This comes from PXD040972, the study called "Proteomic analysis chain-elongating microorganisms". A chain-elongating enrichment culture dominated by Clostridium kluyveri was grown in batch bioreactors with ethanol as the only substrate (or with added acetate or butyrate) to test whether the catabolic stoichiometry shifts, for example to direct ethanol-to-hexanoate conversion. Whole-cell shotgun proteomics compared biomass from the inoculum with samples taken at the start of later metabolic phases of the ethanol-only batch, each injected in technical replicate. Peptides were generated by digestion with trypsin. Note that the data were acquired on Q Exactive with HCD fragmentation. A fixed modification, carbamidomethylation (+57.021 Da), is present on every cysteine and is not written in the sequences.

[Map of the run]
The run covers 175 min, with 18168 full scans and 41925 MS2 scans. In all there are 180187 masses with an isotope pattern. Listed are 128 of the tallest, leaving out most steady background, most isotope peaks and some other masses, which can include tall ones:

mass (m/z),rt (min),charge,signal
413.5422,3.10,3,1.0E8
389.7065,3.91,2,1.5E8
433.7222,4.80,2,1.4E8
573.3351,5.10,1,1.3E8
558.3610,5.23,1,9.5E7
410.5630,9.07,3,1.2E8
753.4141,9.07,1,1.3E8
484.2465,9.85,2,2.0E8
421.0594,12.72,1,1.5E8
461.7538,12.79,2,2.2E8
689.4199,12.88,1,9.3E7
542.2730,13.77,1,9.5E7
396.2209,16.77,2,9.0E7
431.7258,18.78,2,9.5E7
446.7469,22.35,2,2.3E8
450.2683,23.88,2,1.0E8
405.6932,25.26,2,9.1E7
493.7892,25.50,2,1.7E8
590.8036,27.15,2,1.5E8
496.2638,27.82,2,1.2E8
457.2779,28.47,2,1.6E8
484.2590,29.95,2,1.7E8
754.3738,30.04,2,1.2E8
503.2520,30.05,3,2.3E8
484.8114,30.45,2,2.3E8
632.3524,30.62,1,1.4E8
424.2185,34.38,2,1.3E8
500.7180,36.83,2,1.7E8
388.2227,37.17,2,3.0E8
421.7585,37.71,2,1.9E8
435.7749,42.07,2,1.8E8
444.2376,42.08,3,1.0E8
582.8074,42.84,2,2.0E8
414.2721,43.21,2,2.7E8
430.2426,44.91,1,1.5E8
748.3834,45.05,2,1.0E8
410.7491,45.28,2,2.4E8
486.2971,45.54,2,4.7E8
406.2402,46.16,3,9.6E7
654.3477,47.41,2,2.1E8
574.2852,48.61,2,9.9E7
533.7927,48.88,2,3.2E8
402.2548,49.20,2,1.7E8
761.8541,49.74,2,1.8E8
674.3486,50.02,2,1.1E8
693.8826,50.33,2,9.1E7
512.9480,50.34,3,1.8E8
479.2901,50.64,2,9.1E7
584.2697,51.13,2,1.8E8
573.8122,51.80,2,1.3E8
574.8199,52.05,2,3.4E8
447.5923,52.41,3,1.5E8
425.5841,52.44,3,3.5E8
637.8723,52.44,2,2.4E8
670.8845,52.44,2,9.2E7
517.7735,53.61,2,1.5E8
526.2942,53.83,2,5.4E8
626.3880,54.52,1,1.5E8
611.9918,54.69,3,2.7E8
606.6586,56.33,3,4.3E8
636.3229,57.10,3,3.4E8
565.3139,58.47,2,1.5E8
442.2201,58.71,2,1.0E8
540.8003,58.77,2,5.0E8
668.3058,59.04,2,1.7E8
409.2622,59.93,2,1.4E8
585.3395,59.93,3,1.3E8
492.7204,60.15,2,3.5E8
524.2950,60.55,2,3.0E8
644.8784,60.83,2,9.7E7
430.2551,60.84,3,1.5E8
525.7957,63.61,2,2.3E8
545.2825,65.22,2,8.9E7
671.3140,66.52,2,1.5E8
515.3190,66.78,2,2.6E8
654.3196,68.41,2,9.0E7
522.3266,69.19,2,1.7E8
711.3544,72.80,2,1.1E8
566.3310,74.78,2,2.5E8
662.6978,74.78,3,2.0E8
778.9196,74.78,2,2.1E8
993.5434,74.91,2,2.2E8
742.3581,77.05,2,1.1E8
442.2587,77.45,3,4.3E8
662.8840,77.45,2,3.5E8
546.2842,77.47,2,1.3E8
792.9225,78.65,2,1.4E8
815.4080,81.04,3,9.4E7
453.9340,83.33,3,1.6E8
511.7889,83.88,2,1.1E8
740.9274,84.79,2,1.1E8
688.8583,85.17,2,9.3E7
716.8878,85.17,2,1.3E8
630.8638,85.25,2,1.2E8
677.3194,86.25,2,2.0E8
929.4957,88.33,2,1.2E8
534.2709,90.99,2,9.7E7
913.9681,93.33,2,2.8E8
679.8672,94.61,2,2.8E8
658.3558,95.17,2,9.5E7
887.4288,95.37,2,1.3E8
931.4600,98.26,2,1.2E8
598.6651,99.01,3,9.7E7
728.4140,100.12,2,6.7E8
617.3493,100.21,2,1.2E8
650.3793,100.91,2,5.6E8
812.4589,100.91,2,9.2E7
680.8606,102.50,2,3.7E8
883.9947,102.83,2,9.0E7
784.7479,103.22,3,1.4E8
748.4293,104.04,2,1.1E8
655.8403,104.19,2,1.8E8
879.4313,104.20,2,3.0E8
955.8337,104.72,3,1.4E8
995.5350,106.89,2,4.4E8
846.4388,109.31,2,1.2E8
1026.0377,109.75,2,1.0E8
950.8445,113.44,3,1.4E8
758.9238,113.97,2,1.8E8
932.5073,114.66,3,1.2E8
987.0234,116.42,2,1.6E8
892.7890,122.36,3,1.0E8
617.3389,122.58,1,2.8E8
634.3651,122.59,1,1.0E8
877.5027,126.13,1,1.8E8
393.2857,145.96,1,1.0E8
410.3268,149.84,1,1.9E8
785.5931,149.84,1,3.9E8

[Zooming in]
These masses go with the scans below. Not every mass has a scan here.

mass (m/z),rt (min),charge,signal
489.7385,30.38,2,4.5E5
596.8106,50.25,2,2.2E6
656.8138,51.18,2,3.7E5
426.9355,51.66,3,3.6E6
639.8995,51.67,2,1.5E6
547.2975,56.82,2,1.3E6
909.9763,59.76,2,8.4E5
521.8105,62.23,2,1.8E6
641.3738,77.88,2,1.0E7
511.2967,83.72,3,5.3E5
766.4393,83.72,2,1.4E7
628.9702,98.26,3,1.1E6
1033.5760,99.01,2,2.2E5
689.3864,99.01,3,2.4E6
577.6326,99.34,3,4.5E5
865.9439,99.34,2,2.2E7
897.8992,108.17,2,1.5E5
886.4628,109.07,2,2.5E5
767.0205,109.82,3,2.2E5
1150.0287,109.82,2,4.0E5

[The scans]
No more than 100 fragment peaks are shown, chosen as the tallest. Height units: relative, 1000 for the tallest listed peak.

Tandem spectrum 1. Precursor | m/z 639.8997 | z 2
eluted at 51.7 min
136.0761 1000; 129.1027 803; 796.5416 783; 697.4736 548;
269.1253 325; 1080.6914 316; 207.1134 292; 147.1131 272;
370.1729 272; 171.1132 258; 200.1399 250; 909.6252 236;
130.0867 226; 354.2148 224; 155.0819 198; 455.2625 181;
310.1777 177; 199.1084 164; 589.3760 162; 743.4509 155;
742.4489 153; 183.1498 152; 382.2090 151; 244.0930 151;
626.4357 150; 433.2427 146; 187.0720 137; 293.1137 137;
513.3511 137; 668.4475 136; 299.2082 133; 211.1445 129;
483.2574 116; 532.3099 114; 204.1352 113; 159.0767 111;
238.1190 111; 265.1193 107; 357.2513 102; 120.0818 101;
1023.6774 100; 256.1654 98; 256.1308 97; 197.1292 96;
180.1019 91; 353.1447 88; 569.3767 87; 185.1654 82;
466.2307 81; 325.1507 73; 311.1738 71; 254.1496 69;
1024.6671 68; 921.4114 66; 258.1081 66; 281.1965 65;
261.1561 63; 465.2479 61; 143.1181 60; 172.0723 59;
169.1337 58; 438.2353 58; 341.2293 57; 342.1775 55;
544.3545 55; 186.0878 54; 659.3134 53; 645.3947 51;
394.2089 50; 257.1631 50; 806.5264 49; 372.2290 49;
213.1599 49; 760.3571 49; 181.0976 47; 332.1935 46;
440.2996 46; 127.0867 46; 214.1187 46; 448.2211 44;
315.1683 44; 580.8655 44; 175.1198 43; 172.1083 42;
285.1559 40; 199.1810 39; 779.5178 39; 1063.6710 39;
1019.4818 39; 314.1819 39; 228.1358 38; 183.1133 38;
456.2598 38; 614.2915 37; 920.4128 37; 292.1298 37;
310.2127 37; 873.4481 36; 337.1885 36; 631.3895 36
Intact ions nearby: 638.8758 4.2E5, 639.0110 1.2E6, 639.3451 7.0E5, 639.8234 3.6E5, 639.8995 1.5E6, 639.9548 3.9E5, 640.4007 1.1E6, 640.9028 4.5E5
Top hit: TPGNIVAIRPLK, very high, 99%
Assignments:
* 129.1027 = y1-H2O+
* 130.0867 = y1-NH3+
* 147.1131 = y1+
* 171.1132 = a2+
* 181.0976 = b2-H2O+
* 199.1084 = b2+
* 228.1358 = a3+
* 238.1190 = b3-H2O+
* 256.1308 = b3+
* 269.1253 = int(PGN)
* 285.1559 = int(GNI)
* 341.2293 = int(AIR)
* 342.1775 = a4+
* 353.1447 = b4-NH3+
* 357.2513 = y3+
* 370.1729 = b4+
* 382.2090 = int(PGNI)
* 440.2996 = int(VAIR)
* 455.2625 = a5+
* 465.2479 = b5-H2O+
* 466.2307 = b5-NH3+
* 483.2574 = b5+
* 513.3511 = y4+
* 580.8655 = y11-NH3++
* 589.3760 = y11++
* 626.4357 = y5+
* 631.3895 = precursor-NH3++
* 697.4736 = y6+
* 779.5178 = y7-NH3+
* 796.5416 = y7+
* 909.6252 = y8+
* 1023.6774 = y9+
* 1063.6710 = y10-NH3+
* 1080.6914 = y10+
Likely co-fragmented peptide: AKVPGVGTSCTNPLVTQGK (3+), giving b2+ 200.1399, y2+ 204.1352, b3+ 299.2082, y3+ 332.1935, y4+ 433.2427, y5+ 532.3099, y6+ 645.3947, y7+ 742.4489

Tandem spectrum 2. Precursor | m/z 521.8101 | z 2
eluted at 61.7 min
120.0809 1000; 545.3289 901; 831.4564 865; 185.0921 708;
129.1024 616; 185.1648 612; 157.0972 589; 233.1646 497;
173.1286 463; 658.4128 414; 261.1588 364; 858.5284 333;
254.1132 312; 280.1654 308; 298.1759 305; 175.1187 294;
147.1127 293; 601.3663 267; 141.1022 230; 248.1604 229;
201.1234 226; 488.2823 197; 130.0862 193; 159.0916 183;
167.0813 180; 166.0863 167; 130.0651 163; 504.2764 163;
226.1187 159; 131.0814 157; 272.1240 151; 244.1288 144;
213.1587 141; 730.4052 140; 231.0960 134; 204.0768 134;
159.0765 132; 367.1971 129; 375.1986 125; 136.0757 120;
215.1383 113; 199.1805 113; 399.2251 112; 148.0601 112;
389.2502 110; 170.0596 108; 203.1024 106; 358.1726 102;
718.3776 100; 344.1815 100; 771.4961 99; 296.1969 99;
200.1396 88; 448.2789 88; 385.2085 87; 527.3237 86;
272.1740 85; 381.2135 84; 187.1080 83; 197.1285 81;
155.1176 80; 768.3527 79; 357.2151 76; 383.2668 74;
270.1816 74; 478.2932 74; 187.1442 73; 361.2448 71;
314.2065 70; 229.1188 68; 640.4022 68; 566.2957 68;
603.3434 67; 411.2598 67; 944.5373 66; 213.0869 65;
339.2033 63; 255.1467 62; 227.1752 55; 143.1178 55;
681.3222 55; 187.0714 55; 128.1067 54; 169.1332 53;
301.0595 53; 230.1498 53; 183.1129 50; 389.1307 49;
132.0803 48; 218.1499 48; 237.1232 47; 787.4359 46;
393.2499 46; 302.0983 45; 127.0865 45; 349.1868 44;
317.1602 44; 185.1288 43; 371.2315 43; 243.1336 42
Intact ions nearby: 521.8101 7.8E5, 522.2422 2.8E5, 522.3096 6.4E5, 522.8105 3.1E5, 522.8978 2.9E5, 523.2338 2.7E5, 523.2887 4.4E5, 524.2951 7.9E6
Top hit: SPSILPSITK, very high, 99%
Assignments:
* 129.1024 = y1-H2O+
* 130.0862 = y1-NH3+
* 147.1127 = y1+
* 157.0972 = a2+
* 167.0813 = b2-H2O+
* 185.0921 = b2+
* 230.1498 = y2-H2O+
* 244.1288 = a3+
* 248.1604 = y2+
* 254.1132 = b3-H2O+
* 272.1240 = b3+
* 280.1654 = int(PSI-H2O)
* 296.1969 = int(SIL-H2O)
* 298.1759 = int(PSI)
* 314.2065 = int(SIL)
* 357.2151 = a4+
* 361.2448 = y3+
* 367.1971 = b4-H2O+
* 385.2085 = b4+
* 399.2251 = int(PSIT)
* 411.2598 = int(PSIL)
* 448.2789 = y4+
* 478.2932 = y9++
* 527.3237 = y5-H2O+
* 545.3289 = y5+
* 640.4022 = y6-H2O+
* 658.4128 = y6+
* 771.4961 = y7+
* 858.5284 = y8+

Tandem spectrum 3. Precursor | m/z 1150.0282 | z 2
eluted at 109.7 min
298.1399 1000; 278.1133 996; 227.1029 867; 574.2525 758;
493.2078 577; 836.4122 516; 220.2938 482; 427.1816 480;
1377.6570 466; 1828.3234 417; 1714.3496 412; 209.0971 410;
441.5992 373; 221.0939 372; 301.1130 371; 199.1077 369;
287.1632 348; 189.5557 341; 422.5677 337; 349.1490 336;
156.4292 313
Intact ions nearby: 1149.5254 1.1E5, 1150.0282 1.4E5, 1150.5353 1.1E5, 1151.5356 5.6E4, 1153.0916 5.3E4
Top hit: no reliable match

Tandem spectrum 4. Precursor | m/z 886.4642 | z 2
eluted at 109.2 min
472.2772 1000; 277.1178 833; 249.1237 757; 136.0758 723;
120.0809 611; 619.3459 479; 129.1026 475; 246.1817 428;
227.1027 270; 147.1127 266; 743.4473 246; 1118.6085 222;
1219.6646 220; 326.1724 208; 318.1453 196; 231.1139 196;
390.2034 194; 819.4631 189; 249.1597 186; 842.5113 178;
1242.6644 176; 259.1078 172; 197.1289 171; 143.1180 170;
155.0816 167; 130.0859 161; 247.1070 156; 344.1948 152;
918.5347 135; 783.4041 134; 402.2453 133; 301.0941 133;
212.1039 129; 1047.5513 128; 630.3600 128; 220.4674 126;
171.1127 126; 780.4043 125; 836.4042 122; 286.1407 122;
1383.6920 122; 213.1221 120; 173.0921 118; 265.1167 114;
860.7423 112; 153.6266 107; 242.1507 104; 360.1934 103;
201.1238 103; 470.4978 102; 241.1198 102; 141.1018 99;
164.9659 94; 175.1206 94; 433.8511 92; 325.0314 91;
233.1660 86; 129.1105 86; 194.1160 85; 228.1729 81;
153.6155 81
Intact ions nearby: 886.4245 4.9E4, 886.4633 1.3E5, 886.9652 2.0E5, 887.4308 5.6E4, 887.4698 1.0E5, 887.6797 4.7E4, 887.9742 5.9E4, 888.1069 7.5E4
Top hit: EFIYTAEVTVFPEVK, very high, 99%
Assignments:
* 120.0809 = imm(F)
* 129.1026 = y1-H2O+
* 130.0859 = y1-NH3+
* 136.0758 = imm(Y)
* 147.1127 = y1+
* 155.0816 = int(TA-H2O)
* 173.0921 = int(TA)
* 201.1238 = int(VT)
* 227.1027 = int(PE)
* 228.1729 = y2-H2O+
* 246.1817 = y2+
* 247.1070 = int(YT-H2O)
* 249.1237 = a2+
* 259.1078 = b2-H2O+
* 265.1167 = int(YT)
* 277.1178 = b2+
* 326.1724 = int(PEV)
* 344.1948 = int(VFP)
* 390.2034 = b3+
* 472.2772 = y4+
* 619.3459 = y5+
* 819.4631 = y7+
* 918.5347 = y8+
* 1118.6085 = y10+
* 1219.6646 = y11+

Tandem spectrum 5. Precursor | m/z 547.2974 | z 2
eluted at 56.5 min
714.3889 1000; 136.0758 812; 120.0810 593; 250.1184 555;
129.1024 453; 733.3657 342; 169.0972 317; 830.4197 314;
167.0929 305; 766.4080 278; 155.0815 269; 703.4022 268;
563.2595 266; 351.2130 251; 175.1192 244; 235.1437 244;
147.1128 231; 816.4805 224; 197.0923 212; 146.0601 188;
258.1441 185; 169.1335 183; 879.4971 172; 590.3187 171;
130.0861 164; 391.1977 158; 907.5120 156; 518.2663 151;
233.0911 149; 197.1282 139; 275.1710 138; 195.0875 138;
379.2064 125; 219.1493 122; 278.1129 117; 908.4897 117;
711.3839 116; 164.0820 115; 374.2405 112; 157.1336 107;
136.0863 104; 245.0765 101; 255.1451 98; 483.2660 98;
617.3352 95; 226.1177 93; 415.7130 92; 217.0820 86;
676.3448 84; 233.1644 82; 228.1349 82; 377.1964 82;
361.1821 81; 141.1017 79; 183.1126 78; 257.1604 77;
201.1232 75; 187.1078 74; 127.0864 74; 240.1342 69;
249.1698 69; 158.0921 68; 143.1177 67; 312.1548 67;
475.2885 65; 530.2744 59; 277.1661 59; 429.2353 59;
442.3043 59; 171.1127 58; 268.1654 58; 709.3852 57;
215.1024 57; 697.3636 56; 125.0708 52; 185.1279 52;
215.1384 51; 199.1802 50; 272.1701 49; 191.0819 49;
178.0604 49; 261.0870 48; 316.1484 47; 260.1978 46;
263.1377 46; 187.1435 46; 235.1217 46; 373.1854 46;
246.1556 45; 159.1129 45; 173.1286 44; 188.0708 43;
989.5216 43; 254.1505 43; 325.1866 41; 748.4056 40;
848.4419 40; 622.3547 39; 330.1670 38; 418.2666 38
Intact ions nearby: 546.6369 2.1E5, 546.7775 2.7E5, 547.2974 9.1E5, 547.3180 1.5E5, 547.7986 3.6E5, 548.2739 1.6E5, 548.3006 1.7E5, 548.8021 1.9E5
Top hit: NYLLSEVQK, high, 90%
Assignments:
* 129.1024 = y1-H2O+
* 130.0861 = y1-NH3+
* 136.0758 = imm(Y)
* 147.1128 = y1+
* 250.1184 = a2+
* 257.1604 = y2-H2O+
* 258.1441 = y2-NH3+
* 261.0870 = b2-NH3+
* 275.1710 = y2+
* 278.1129 = b2+
* 312.1548 = int(LSE-H2O)
* 316.1484 = int(SEV)
* 330.1670 = int(LSE)
* 373.1854 = b3-H2O+
* 374.2405 = y3+
* 391.1977 = b3+
* 429.2353 = int(LSEV)
* 590.3187 = y5+
* 703.4022 = y6+
* 816.4805 = y7+

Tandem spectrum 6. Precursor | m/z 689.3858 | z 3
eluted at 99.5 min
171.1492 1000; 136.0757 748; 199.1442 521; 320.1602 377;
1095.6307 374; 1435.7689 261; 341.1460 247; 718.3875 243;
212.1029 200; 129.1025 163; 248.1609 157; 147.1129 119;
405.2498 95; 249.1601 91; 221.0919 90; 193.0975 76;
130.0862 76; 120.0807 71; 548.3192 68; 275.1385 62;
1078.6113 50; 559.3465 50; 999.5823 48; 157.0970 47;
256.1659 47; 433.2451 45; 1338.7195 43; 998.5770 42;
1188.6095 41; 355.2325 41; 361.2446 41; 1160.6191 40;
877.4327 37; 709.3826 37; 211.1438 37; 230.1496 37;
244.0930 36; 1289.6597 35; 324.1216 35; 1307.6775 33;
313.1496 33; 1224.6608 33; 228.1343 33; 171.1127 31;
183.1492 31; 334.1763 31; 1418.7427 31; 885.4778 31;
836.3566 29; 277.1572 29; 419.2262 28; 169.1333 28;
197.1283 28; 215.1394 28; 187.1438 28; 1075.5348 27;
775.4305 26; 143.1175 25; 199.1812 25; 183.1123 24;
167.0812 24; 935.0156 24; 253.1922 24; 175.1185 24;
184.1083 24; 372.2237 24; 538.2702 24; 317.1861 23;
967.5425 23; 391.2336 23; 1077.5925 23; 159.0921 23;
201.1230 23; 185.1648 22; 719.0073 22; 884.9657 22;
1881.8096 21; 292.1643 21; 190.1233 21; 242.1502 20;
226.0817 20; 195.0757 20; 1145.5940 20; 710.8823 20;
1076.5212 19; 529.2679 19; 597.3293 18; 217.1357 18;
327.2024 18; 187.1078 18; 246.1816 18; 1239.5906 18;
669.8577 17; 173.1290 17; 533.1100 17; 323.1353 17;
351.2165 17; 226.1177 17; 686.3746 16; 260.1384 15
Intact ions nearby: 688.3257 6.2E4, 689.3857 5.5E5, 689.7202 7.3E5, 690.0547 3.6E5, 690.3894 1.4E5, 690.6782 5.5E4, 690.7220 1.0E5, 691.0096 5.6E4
Top hit: VVVGYIPNEPPRWPTLTK, very high, 99%
Assignments:
* 129.1025 = y1-H2O+
* 130.0862 = y1-NH3+
* 136.0757 = imm(Y)
* 147.1129 = y1+
* 157.0970 = int(VG)
* 159.0921 = imm(W)
* 171.1492 = a2+
* 183.1492 = int(IP-CO)
* 184.1083 = int(PN-CO)
* 187.1438 = int(TL-CO)
* 193.0975 = int(GY-CO)
* 197.1283 = int(TL-H2O)
* 199.1442 = b2+
* 211.1438 = int(IP)
* 212.1029 = int(PN)
* 215.1394 = int(TL)
* 221.0919 = int(GY)
* 226.0817 = int(NE-H2O)
* 230.1496 = y2-H2O+
* 244.0930 = int(NE)
* 248.1609 = y2+
* 249.1601 = int(YI-CO)
* 256.1659 = int(VVG)
* 277.1572 = int(YI)
* 320.1602 = int(VGY)
* 323.1353 = int(PNE-H2O)
* 334.1763 = int(GYI)
* 341.1460 = int(PNE)
* 351.2165 = int(PPR)
* 355.2325 = b4+
* 361.2446 = y3+
* 419.2262 = int(VVGY)
* 433.2451 = int(VGYI)
* 548.3192 = y9++
* 559.3465 = y5+
* 669.8577 = y11++
* 709.3826 = y12-H2O++
* 718.3875 = y12++
* 884.9657 = y15++
* 998.5770 = y8+
* 999.5823 = y8+ isotope
* 1078.6113 = y9-NH3+
* 1095.6307 = y9+
* 1338.7195 = y11+
* 1418.7427 = y12-NH3+
* 1435.7689 = y12+

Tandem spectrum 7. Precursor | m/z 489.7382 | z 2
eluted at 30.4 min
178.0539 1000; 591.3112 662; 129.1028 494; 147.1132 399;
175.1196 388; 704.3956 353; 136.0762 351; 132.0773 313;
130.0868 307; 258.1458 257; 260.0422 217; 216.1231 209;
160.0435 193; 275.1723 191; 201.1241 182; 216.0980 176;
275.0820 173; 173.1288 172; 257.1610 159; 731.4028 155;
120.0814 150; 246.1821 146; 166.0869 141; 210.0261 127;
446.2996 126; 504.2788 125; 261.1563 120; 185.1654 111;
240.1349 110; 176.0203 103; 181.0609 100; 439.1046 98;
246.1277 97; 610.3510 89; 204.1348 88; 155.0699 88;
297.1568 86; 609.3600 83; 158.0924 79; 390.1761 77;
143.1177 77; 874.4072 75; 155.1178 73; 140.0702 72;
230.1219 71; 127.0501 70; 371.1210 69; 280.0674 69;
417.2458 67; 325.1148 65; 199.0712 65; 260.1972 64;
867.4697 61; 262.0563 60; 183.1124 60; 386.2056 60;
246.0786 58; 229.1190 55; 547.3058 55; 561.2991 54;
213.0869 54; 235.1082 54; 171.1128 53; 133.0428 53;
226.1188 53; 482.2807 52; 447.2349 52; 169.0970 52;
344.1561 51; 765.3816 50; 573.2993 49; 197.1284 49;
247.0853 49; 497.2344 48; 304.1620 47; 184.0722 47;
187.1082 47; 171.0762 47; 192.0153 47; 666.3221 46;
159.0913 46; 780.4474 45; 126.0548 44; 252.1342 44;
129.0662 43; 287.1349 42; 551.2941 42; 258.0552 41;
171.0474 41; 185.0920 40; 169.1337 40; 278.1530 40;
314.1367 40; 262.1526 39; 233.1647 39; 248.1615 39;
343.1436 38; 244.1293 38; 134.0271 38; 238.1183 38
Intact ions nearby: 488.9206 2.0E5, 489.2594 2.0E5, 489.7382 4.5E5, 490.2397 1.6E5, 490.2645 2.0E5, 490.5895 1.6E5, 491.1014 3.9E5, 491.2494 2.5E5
Top hit: NCISSLER, very high, 99%
Assignments:
* 133.0428 = imm(C(cam))
* 158.0924 = y1-NH3+
* 175.1196 = y1+
* 244.1293 = y4-NH3++
* 247.0853 = a2+
* 258.0552 = b2-NH3+
* 275.0820 = b2+
* 287.1349 = y2-NH3+
* 304.1620 = y2+
* 417.2458 = y3+
* 504.2788 = y4+
* 573.2993 = y5-H2O+
* 591.3112 = y5+
* 704.3956 = y6+

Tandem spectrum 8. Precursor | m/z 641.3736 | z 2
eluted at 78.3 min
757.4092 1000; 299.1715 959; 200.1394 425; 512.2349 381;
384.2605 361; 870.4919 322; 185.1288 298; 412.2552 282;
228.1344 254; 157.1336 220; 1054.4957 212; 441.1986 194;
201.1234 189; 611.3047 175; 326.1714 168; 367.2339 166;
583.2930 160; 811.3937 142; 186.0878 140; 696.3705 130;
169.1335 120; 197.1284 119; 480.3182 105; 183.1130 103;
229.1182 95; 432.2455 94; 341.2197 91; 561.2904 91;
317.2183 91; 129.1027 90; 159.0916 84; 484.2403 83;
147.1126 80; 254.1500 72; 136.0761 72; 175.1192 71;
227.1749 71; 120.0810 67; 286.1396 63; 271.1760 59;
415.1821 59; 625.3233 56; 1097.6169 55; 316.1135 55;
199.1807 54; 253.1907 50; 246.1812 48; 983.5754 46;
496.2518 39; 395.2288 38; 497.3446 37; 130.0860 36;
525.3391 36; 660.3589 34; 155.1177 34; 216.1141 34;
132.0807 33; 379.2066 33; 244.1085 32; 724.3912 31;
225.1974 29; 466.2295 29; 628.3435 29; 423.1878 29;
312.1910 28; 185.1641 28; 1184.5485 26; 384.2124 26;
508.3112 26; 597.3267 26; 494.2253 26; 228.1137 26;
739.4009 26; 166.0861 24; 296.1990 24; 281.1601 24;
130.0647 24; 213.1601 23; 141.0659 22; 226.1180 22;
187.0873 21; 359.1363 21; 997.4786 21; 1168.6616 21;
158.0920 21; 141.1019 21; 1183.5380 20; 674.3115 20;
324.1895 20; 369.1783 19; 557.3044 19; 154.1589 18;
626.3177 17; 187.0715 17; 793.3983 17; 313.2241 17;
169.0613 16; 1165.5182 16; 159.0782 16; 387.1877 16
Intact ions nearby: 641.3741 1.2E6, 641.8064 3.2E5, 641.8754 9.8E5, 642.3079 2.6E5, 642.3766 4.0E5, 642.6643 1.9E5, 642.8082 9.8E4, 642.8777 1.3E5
Top hit: LANIIPVEDAVK, very high, 99%
Assignments:
* 129.1027 = y1-H2O+
* 130.0860 = y1-NH3+
* 147.1126 = y1+
* 157.1336 = a2+
* 158.0920 = int(AN-CO)
* 159.0782 = int(DA-CO)
* 169.1335 = int(PV-CO)
* 185.1288 = b2+
* 186.0878 = int(AN)
* 187.0715 = int(DA)
* 197.1284 = int(PV)
* 199.1807 = int(II-CO)
* 200.1394 = int(NI-CO)
* 201.1234 = int(VE-CO)
* 227.1749 = int(II)
* 228.1344 = int(NI)
* 229.1182 = int(VE)
* 246.1812 = y2+
* 271.1760 = a3+
* 281.1601 = b3-H2O+
* 286.1396 = int(DAV)
* 299.1715 = b3+
* 316.1135 = int(EDA)
* 317.2183 = y3+
* 326.1714 = int(PVE)
* 341.2197 = int(NII)
* 379.2066 = y7++
* 384.2605 = a4+
* 395.2288 = b4-NH3+
* 412.2552 = b4+
* 415.1821 = int(VEDA)
* 432.2455 = y4+
* 441.1986 = int(PVED)
* 497.3446 = a5+
* 508.3112 = b5-NH3+
* 512.2349 = int(PVEDA)
* 525.3391 = b5+
* 561.2904 = y5+
* 611.3047 = int(PVEDAV)
* 660.3589 = y6+
* 739.4009 = y7-H2O+
* 757.4092 = y7+
* 870.4919 = y8+
* 983.5754 = y9+
* 1097.6169 = y10+
* 1168.6616 = y11+

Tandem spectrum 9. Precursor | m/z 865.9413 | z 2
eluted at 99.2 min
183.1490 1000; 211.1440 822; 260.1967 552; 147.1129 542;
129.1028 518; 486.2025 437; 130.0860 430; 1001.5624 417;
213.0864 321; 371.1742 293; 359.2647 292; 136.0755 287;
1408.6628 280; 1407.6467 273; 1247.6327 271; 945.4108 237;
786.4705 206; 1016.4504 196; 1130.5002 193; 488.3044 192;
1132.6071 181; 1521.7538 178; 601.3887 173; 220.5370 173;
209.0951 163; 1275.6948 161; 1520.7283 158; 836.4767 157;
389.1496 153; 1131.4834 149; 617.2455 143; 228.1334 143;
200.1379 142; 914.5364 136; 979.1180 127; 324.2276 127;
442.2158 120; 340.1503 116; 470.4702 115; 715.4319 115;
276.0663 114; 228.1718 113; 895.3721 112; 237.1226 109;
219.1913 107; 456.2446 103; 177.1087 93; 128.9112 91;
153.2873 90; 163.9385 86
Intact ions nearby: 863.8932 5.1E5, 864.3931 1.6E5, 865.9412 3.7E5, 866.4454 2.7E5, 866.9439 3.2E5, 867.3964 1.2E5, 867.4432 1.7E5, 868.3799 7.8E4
Top hit: LPLCDMSQANLEVLK, very high, 99%
Assignments:
* 129.1028 = y1-H2O+
* 130.0860 = y1-NH3+
* 147.1129 = y1+
* 183.1490 = a2+
* 200.1379 = int(NL-CO)
* 211.1440 = b2+
* 228.1334 = int(NL)
* 260.1967 = y2+
* 276.0663 = int(CD)
* 324.2276 = b3+
* 359.2647 = y3+
* 371.1742 = int(PLC)
* 389.1496 = int(LCD)
* 456.2446 = int(NLEV)
* 486.2025 = int(PLCD)
* 488.3044 = y4+
* 601.3887 = y5+
* 617.2455 = int(PLCDM)
* 715.4319 = y6+
* 786.4705 = y7+
* 914.5364 = y8+
* 945.4108 = b8+
* 1001.5624 = y9+
* 1016.4504 = b9+
* 1130.5002 = b10+
* 1132.6071 = y10+
* 1247.6327 = y11+
* 1407.6467 = y12+
* 1520.7283 = y13+

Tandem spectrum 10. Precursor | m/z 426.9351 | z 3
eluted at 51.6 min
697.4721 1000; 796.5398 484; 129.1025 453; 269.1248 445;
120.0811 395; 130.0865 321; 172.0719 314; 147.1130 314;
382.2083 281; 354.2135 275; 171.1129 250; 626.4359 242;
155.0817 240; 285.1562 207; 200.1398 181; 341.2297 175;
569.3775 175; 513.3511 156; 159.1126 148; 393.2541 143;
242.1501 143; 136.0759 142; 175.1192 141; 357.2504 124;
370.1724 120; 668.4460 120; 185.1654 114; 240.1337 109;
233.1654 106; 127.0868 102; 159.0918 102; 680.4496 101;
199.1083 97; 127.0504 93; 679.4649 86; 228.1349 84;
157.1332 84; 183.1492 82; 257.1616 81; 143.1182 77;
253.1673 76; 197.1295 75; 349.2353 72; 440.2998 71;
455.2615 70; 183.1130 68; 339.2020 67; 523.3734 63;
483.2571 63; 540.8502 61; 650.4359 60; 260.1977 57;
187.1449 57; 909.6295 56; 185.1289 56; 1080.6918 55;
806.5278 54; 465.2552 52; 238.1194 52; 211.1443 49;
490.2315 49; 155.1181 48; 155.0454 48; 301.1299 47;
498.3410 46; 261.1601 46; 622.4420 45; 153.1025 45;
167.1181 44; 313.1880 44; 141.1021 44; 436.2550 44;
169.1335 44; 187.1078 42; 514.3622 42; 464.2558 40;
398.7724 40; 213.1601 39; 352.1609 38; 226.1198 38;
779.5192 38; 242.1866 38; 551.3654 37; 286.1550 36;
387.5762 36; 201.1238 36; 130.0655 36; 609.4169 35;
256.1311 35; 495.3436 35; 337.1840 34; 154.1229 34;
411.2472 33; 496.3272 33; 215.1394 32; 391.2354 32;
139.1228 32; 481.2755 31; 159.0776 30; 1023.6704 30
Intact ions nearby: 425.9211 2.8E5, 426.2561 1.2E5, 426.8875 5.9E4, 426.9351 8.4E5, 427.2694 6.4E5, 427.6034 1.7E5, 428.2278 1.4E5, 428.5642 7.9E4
The same neutral mass as scan 1, in a different charge state and at about the same time. Recurring here: that scan's y3+, y4+, y5+, y6+, y7+, y8+, y9+ and y10+.
Top hit: TPGNIVAIRPLK, very high, 99%
Assignments:
* 129.1025 = y1-H2O+
* 130.0865 = y1-NH3+
* 147.1130 = y1+
* 171.1129 = a2+
* 199.1083 = b2+
* 228.1349 = a3+
* 238.1194 = b3-H2O+
* 242.1866 = y2-H2O+
* 256.1311 = b3+
* 260.1977 = y2+
* 269.1248 = int(PGN)
* 285.1562 = int(GNI)
* 341.2297 = int(AIR)
* 352.1609 = b4-H2O+
* 357.2504 = y3+
* 370.1724 = b4+
* 382.2083 = int(PGNI)
* 393.2541 = y11+++
* 398.7724 = y7++
* 440.2998 = int(VAIR)
* 455.2615 = a5+
* 481.2755 = int(PGNIV)
* 483.2571 = b5+
* 495.3436 = y4-H2O+
* 496.3272 = y4-NH3+
* 513.3511 = y4+
* 540.8502 = y10++
* 626.4359 = y5+
* 680.4496 = y6-NH3+
* 697.4721 = y6+
* 779.5192 = y7-NH3+
* 796.5398 = y7+
* 909.6295 = y8+
* 1023.6704 = y9+
* 1080.6918 = y10+

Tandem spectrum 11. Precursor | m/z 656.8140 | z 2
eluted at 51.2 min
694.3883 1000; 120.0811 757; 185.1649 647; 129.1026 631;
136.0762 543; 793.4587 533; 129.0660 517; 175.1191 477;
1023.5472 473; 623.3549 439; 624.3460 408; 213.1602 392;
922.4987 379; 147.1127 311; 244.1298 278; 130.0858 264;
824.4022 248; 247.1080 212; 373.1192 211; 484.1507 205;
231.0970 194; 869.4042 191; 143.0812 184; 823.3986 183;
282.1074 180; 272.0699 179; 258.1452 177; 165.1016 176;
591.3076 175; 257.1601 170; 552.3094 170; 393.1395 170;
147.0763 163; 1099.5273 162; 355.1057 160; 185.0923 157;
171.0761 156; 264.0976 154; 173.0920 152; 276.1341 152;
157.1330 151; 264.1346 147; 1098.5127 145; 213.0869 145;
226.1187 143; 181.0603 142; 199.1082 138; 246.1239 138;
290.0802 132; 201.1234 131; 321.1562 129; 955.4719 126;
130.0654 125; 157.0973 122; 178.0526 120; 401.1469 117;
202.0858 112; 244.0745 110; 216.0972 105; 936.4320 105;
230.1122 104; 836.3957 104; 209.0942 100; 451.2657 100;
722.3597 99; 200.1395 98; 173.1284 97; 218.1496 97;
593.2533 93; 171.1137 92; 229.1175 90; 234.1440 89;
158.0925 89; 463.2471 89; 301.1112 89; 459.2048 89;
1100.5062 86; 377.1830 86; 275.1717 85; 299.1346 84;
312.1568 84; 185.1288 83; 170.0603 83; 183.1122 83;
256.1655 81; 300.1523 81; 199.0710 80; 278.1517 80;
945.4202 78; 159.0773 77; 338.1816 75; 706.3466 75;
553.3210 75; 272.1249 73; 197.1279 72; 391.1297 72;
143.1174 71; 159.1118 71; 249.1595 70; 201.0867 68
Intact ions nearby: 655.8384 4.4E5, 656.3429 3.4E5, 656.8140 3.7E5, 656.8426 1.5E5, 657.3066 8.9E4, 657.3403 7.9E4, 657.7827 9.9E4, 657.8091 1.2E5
Top hit: ECTEVAATLYR, very high, 99%
Assignments:
* 136.0762 = imm(Y)
* 158.0925 = y1-NH3+
* 175.1191 = y1+
* 226.1187 = int(AAT-H2O)
* 244.1298 = int(AAT)
* 272.0699 = b2-H2O+
* 290.0802 = b2+
* 321.1562 = y2-NH3+
* 338.1816 = y2+
* 373.1192 = b3-H2O+
* 391.1297 = b3+
* 451.2657 = y3+
* 552.3094 = y4+
* 623.3549 = y5+
* 694.3883 = y6+
* 793.4587 = y7+
* 922.4987 = y8+
* 1023.5472 = y9+

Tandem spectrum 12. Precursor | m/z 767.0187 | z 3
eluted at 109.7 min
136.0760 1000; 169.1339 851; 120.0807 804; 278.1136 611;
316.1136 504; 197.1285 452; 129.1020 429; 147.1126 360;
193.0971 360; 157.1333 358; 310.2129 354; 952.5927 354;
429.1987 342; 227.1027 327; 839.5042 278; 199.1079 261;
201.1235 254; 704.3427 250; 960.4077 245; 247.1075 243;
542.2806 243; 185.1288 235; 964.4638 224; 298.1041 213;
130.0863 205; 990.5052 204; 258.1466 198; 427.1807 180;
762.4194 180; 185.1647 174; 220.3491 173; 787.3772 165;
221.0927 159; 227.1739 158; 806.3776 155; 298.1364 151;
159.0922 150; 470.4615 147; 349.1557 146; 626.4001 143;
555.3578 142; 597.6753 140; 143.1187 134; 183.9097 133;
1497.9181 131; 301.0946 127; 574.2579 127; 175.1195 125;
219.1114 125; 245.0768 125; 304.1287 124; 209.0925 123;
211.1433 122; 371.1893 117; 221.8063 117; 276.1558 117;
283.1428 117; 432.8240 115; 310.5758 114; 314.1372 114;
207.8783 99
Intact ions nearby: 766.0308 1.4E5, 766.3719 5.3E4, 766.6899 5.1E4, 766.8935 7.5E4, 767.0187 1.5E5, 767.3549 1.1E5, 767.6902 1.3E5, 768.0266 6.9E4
Top hit: GYGAPESEFPSEVLMDELAEK with an M+1 precursor, high, 85%
Assignments:
* 120.0807 = imm(F)
* 129.1020 = y1-H2O+
* 130.0863 = y1-NH3+
* 136.0760 = imm(Y)
* 147.1126 = y1+
* 193.0971 = a2+
* 221.0927 = b2+
* 258.1466 = y2-H2O+
* 276.1558 = y2+
* 278.1136 = b3+
* 314.1372 = int(PES)
* 349.1557 = b4+
* 429.1987 = int(DELA)
* 704.3427 = y6+

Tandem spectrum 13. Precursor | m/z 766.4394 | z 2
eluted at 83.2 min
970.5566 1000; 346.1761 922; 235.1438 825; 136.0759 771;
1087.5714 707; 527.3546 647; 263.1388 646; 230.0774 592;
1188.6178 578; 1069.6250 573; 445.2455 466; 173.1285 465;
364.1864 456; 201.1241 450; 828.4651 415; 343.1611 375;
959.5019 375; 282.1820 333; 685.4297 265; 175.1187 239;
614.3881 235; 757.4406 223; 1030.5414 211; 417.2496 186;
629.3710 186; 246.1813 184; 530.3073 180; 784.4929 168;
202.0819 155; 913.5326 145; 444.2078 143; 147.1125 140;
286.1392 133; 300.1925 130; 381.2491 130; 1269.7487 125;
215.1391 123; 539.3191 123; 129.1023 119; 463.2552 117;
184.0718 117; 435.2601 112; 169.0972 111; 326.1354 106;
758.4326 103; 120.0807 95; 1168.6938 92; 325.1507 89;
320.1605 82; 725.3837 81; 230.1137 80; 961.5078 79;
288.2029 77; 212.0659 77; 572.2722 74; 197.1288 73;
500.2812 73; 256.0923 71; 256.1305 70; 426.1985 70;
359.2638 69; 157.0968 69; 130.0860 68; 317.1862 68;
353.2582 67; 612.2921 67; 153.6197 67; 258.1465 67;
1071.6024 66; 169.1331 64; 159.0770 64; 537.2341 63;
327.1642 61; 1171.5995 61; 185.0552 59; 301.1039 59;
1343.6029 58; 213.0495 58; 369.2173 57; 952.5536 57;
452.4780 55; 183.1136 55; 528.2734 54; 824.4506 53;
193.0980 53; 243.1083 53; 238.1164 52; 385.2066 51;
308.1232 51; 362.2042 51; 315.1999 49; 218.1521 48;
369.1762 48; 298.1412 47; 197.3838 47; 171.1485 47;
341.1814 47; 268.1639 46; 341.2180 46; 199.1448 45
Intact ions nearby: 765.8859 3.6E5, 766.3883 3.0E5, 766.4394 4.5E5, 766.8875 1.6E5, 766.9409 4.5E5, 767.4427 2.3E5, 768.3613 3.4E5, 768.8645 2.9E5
Top hit: YVTVVGEVASPAIVK, very high, 99%
Assignments:
* 129.1023 = y1-H2O+
* 130.0860 = y1-NH3+
* 136.0759 = imm(Y)
* 147.1125 = y1+
* 157.0968 = int(VG)
* 159.0770 = int(AS)
* 169.0972 = int(PA)
* 171.1485 = int(VV-CO)
* 173.1285 = int(VT-CO)
* 183.1136 = int(VT-H2O)
* 199.1448 = int(VV)
* 201.1241 = int(VT)
* 235.1438 = a2+
* 238.1164 = int(ASP-H2O)
* 246.1813 = y2+
* 256.1305 = int(ASP)
* 258.1465 = int(VAS)
* 263.1388 = b2+
* 282.1820 = int(PAI)
* 286.1392 = int(VGE)
* 300.1925 = int(VTV)
* 327.1642 = int(ASPA)
* 346.1761 = b3-H2O+
* 359.2638 = y3+
* 364.1864 = b3+
* 381.2491 = int(PAIV)
* 385.2066 = int(VVGE)
* 435.2601 = a4+
* 445.2455 = b4-H2O+
* 463.2552 = b4+
* 527.3546 = y5+
* 614.3881 = y6+
* 685.4297 = y7+
* 757.4406 = precursor-H2O++
* 784.4929 = y8+
* 913.5326 = y9+
* 952.5536 = y10-H2O+
* 970.5566 = y10+
* 1069.6250 = y11+
* 1168.6938 = y12+
* 1269.7487 = y13+

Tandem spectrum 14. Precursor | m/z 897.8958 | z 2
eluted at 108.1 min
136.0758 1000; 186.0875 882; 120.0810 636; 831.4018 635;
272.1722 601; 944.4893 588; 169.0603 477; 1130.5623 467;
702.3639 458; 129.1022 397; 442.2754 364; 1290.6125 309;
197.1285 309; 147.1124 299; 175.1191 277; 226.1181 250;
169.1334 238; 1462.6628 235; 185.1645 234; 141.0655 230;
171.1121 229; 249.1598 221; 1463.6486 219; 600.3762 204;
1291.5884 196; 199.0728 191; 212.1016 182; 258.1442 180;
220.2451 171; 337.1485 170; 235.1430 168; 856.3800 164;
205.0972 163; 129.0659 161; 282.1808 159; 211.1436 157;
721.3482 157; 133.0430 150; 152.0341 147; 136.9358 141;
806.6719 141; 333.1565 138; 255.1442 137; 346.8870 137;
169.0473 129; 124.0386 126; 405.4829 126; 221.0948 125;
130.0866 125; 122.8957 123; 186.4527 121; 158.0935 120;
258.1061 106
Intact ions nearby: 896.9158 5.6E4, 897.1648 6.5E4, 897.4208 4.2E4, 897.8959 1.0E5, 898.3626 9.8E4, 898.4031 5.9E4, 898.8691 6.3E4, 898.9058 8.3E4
Top hit: GQFGDCWIEMEGLPR, high, 90%
Assignments:
* 120.0810 = imm(F)
* 133.0430 = imm(C(cam))
* 158.0935 = a2+
* 169.0603 = b2-NH3+
* 171.1121 = int(GL)
* 175.1191 = y1+
* 186.0875 = b2+
* 205.0972 = int(FG)
* 211.1436 = int(LP)
* 255.1442 = y2-NH3+
* 272.1722 = y2+
* 333.1565 = b3+
* 442.2754 = y4+
* 702.3639 = y6+
* 831.4018 = y7+
* 944.4893 = y8+
* 1130.5623 = y9+
* 1290.6125 = y10+
* 1462.6628 = y12+

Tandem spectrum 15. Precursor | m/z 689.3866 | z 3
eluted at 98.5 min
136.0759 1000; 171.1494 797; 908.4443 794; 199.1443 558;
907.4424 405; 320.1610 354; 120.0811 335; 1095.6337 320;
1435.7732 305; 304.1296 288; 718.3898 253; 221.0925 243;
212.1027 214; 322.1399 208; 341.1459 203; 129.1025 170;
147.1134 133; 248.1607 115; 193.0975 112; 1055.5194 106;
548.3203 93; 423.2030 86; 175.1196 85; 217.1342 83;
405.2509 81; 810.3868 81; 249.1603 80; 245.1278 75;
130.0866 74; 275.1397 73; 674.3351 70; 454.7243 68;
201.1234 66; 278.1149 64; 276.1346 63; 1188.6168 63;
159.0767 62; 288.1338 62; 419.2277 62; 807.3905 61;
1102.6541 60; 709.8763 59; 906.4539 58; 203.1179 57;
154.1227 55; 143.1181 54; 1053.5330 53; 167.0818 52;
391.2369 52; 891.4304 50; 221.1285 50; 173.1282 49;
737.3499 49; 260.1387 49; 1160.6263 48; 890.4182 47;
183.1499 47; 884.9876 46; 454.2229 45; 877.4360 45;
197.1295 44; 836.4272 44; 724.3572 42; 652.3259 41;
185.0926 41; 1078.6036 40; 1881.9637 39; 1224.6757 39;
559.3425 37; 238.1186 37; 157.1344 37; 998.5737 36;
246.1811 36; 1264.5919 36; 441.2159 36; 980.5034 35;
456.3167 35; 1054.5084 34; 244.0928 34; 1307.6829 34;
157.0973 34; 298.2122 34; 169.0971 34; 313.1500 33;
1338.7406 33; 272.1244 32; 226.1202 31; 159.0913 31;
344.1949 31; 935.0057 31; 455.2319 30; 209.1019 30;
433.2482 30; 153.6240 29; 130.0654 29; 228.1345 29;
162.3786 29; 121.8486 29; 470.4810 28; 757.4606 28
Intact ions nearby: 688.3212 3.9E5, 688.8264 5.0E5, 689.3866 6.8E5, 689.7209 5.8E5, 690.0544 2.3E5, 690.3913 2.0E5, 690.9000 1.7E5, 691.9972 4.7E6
The same precursor as scan 6. Recurring here: scan 6's y1+, y2+, y5+, y8+, y9+, y9++, y12+ and y12++.
Top hit: VVVGYIPNEPPRWPTLTK, very high, 99%
Assignments:
* 129.1025 = y1-H2O+
* 130.0866 = y1-NH3+
* 136.0759 = imm(Y)
* 147.1134 = y1+
* 159.0913 = imm(W)
* 171.1494 = a2+
* 199.1443 = b2+
* 248.1607 = y2+
* 298.2122 = b3+
* 320.1610 = int(VGY)
* 341.1459 = int(PNE)
* 419.2277 = int(VVGY)
* 433.2482 = int(VGYI)
* 548.3203 = y9++
* 559.3425 = y5+
* 709.8763 = y12-NH3++
* 718.3898 = y12++
* 998.5737 = y8+
* 1078.6036 = y9-NH3+
* 1095.6337 = y9+
* 1224.6757 = y10+
* 1435.7732 = y12+

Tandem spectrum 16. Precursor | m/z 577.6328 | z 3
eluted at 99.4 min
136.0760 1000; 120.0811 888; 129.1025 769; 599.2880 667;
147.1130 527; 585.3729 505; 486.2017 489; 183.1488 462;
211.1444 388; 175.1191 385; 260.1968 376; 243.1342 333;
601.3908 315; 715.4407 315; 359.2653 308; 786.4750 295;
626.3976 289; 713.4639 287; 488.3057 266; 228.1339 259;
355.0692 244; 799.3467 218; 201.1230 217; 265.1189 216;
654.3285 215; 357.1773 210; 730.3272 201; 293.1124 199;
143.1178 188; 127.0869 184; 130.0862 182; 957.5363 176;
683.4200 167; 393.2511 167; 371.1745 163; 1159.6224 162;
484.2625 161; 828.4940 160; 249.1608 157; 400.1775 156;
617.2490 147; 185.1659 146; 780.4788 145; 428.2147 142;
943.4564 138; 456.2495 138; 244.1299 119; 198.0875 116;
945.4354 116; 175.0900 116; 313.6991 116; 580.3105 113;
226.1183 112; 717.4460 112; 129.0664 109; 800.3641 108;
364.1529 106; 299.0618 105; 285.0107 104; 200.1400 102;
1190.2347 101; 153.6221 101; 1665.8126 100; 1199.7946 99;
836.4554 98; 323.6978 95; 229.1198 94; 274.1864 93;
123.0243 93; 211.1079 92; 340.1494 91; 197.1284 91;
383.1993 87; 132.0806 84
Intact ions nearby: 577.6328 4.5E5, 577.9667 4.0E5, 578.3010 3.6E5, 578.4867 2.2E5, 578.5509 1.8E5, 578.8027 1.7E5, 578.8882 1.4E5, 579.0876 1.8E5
The same neutral mass as scan 9, at another charge and at about the same time. The peaks in common include scan 9's b2+, y1+, y2+, y3+, y4+, y5+, y6+ and y7+.
Top hit: LPLCDMSQANLEVLK, very high, 99%
Assignments:
* 129.1025 = y1-H2O+
* 130.0862 = y1-NH3+
* 147.1130 = y1+
* 183.1488 = a2+
* 211.1444 = b2+
* 260.1968 = y2+
* 357.1773 = int(NLE)
* 359.2653 = y3+
* 371.1745 = int(PLC)
* 428.2147 = int(ANLE)
* 456.2495 = int(NLEV)
* 484.2625 = b4+
* 486.2017 = int(PLCD)
* 488.3057 = y4+
* 599.2880 = b5+
* 601.3908 = y5+
* 715.4407 = y6+
* 730.3272 = b6+
* 786.4750 = y7+
* 799.3467 = b7-H2O+

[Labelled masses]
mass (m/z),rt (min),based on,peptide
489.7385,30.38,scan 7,NCISSLER
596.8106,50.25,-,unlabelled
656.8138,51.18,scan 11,ECTEVAATLYR
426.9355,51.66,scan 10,TPGNIVAIRPLK
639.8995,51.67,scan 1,TPGNIVAIRPLK
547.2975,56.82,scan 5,NYLLSEVQK
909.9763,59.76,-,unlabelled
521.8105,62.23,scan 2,SPSILPSITK
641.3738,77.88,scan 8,LANIIPVEDAVK
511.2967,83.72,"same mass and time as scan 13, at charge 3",YVTVVGEVASPAIVK
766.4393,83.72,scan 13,YVTVVGEVASPAIVK
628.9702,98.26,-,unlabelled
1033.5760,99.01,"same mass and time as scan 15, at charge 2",VVVGYIPNEPPRWPTLTK
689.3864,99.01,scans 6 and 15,VVVGYIPNEPPRWPTLTK
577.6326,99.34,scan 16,LPLCDMSQANLEVLK
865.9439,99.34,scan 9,LPLCDMSQANLEVLK
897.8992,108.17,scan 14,GQFGDCWIEMEGLPR
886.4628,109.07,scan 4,EFIYTAEVTVFPEVK
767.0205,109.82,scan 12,GYGAPESEFPSEVLMDELAEK with an M+1 precursor
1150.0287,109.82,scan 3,unlabelled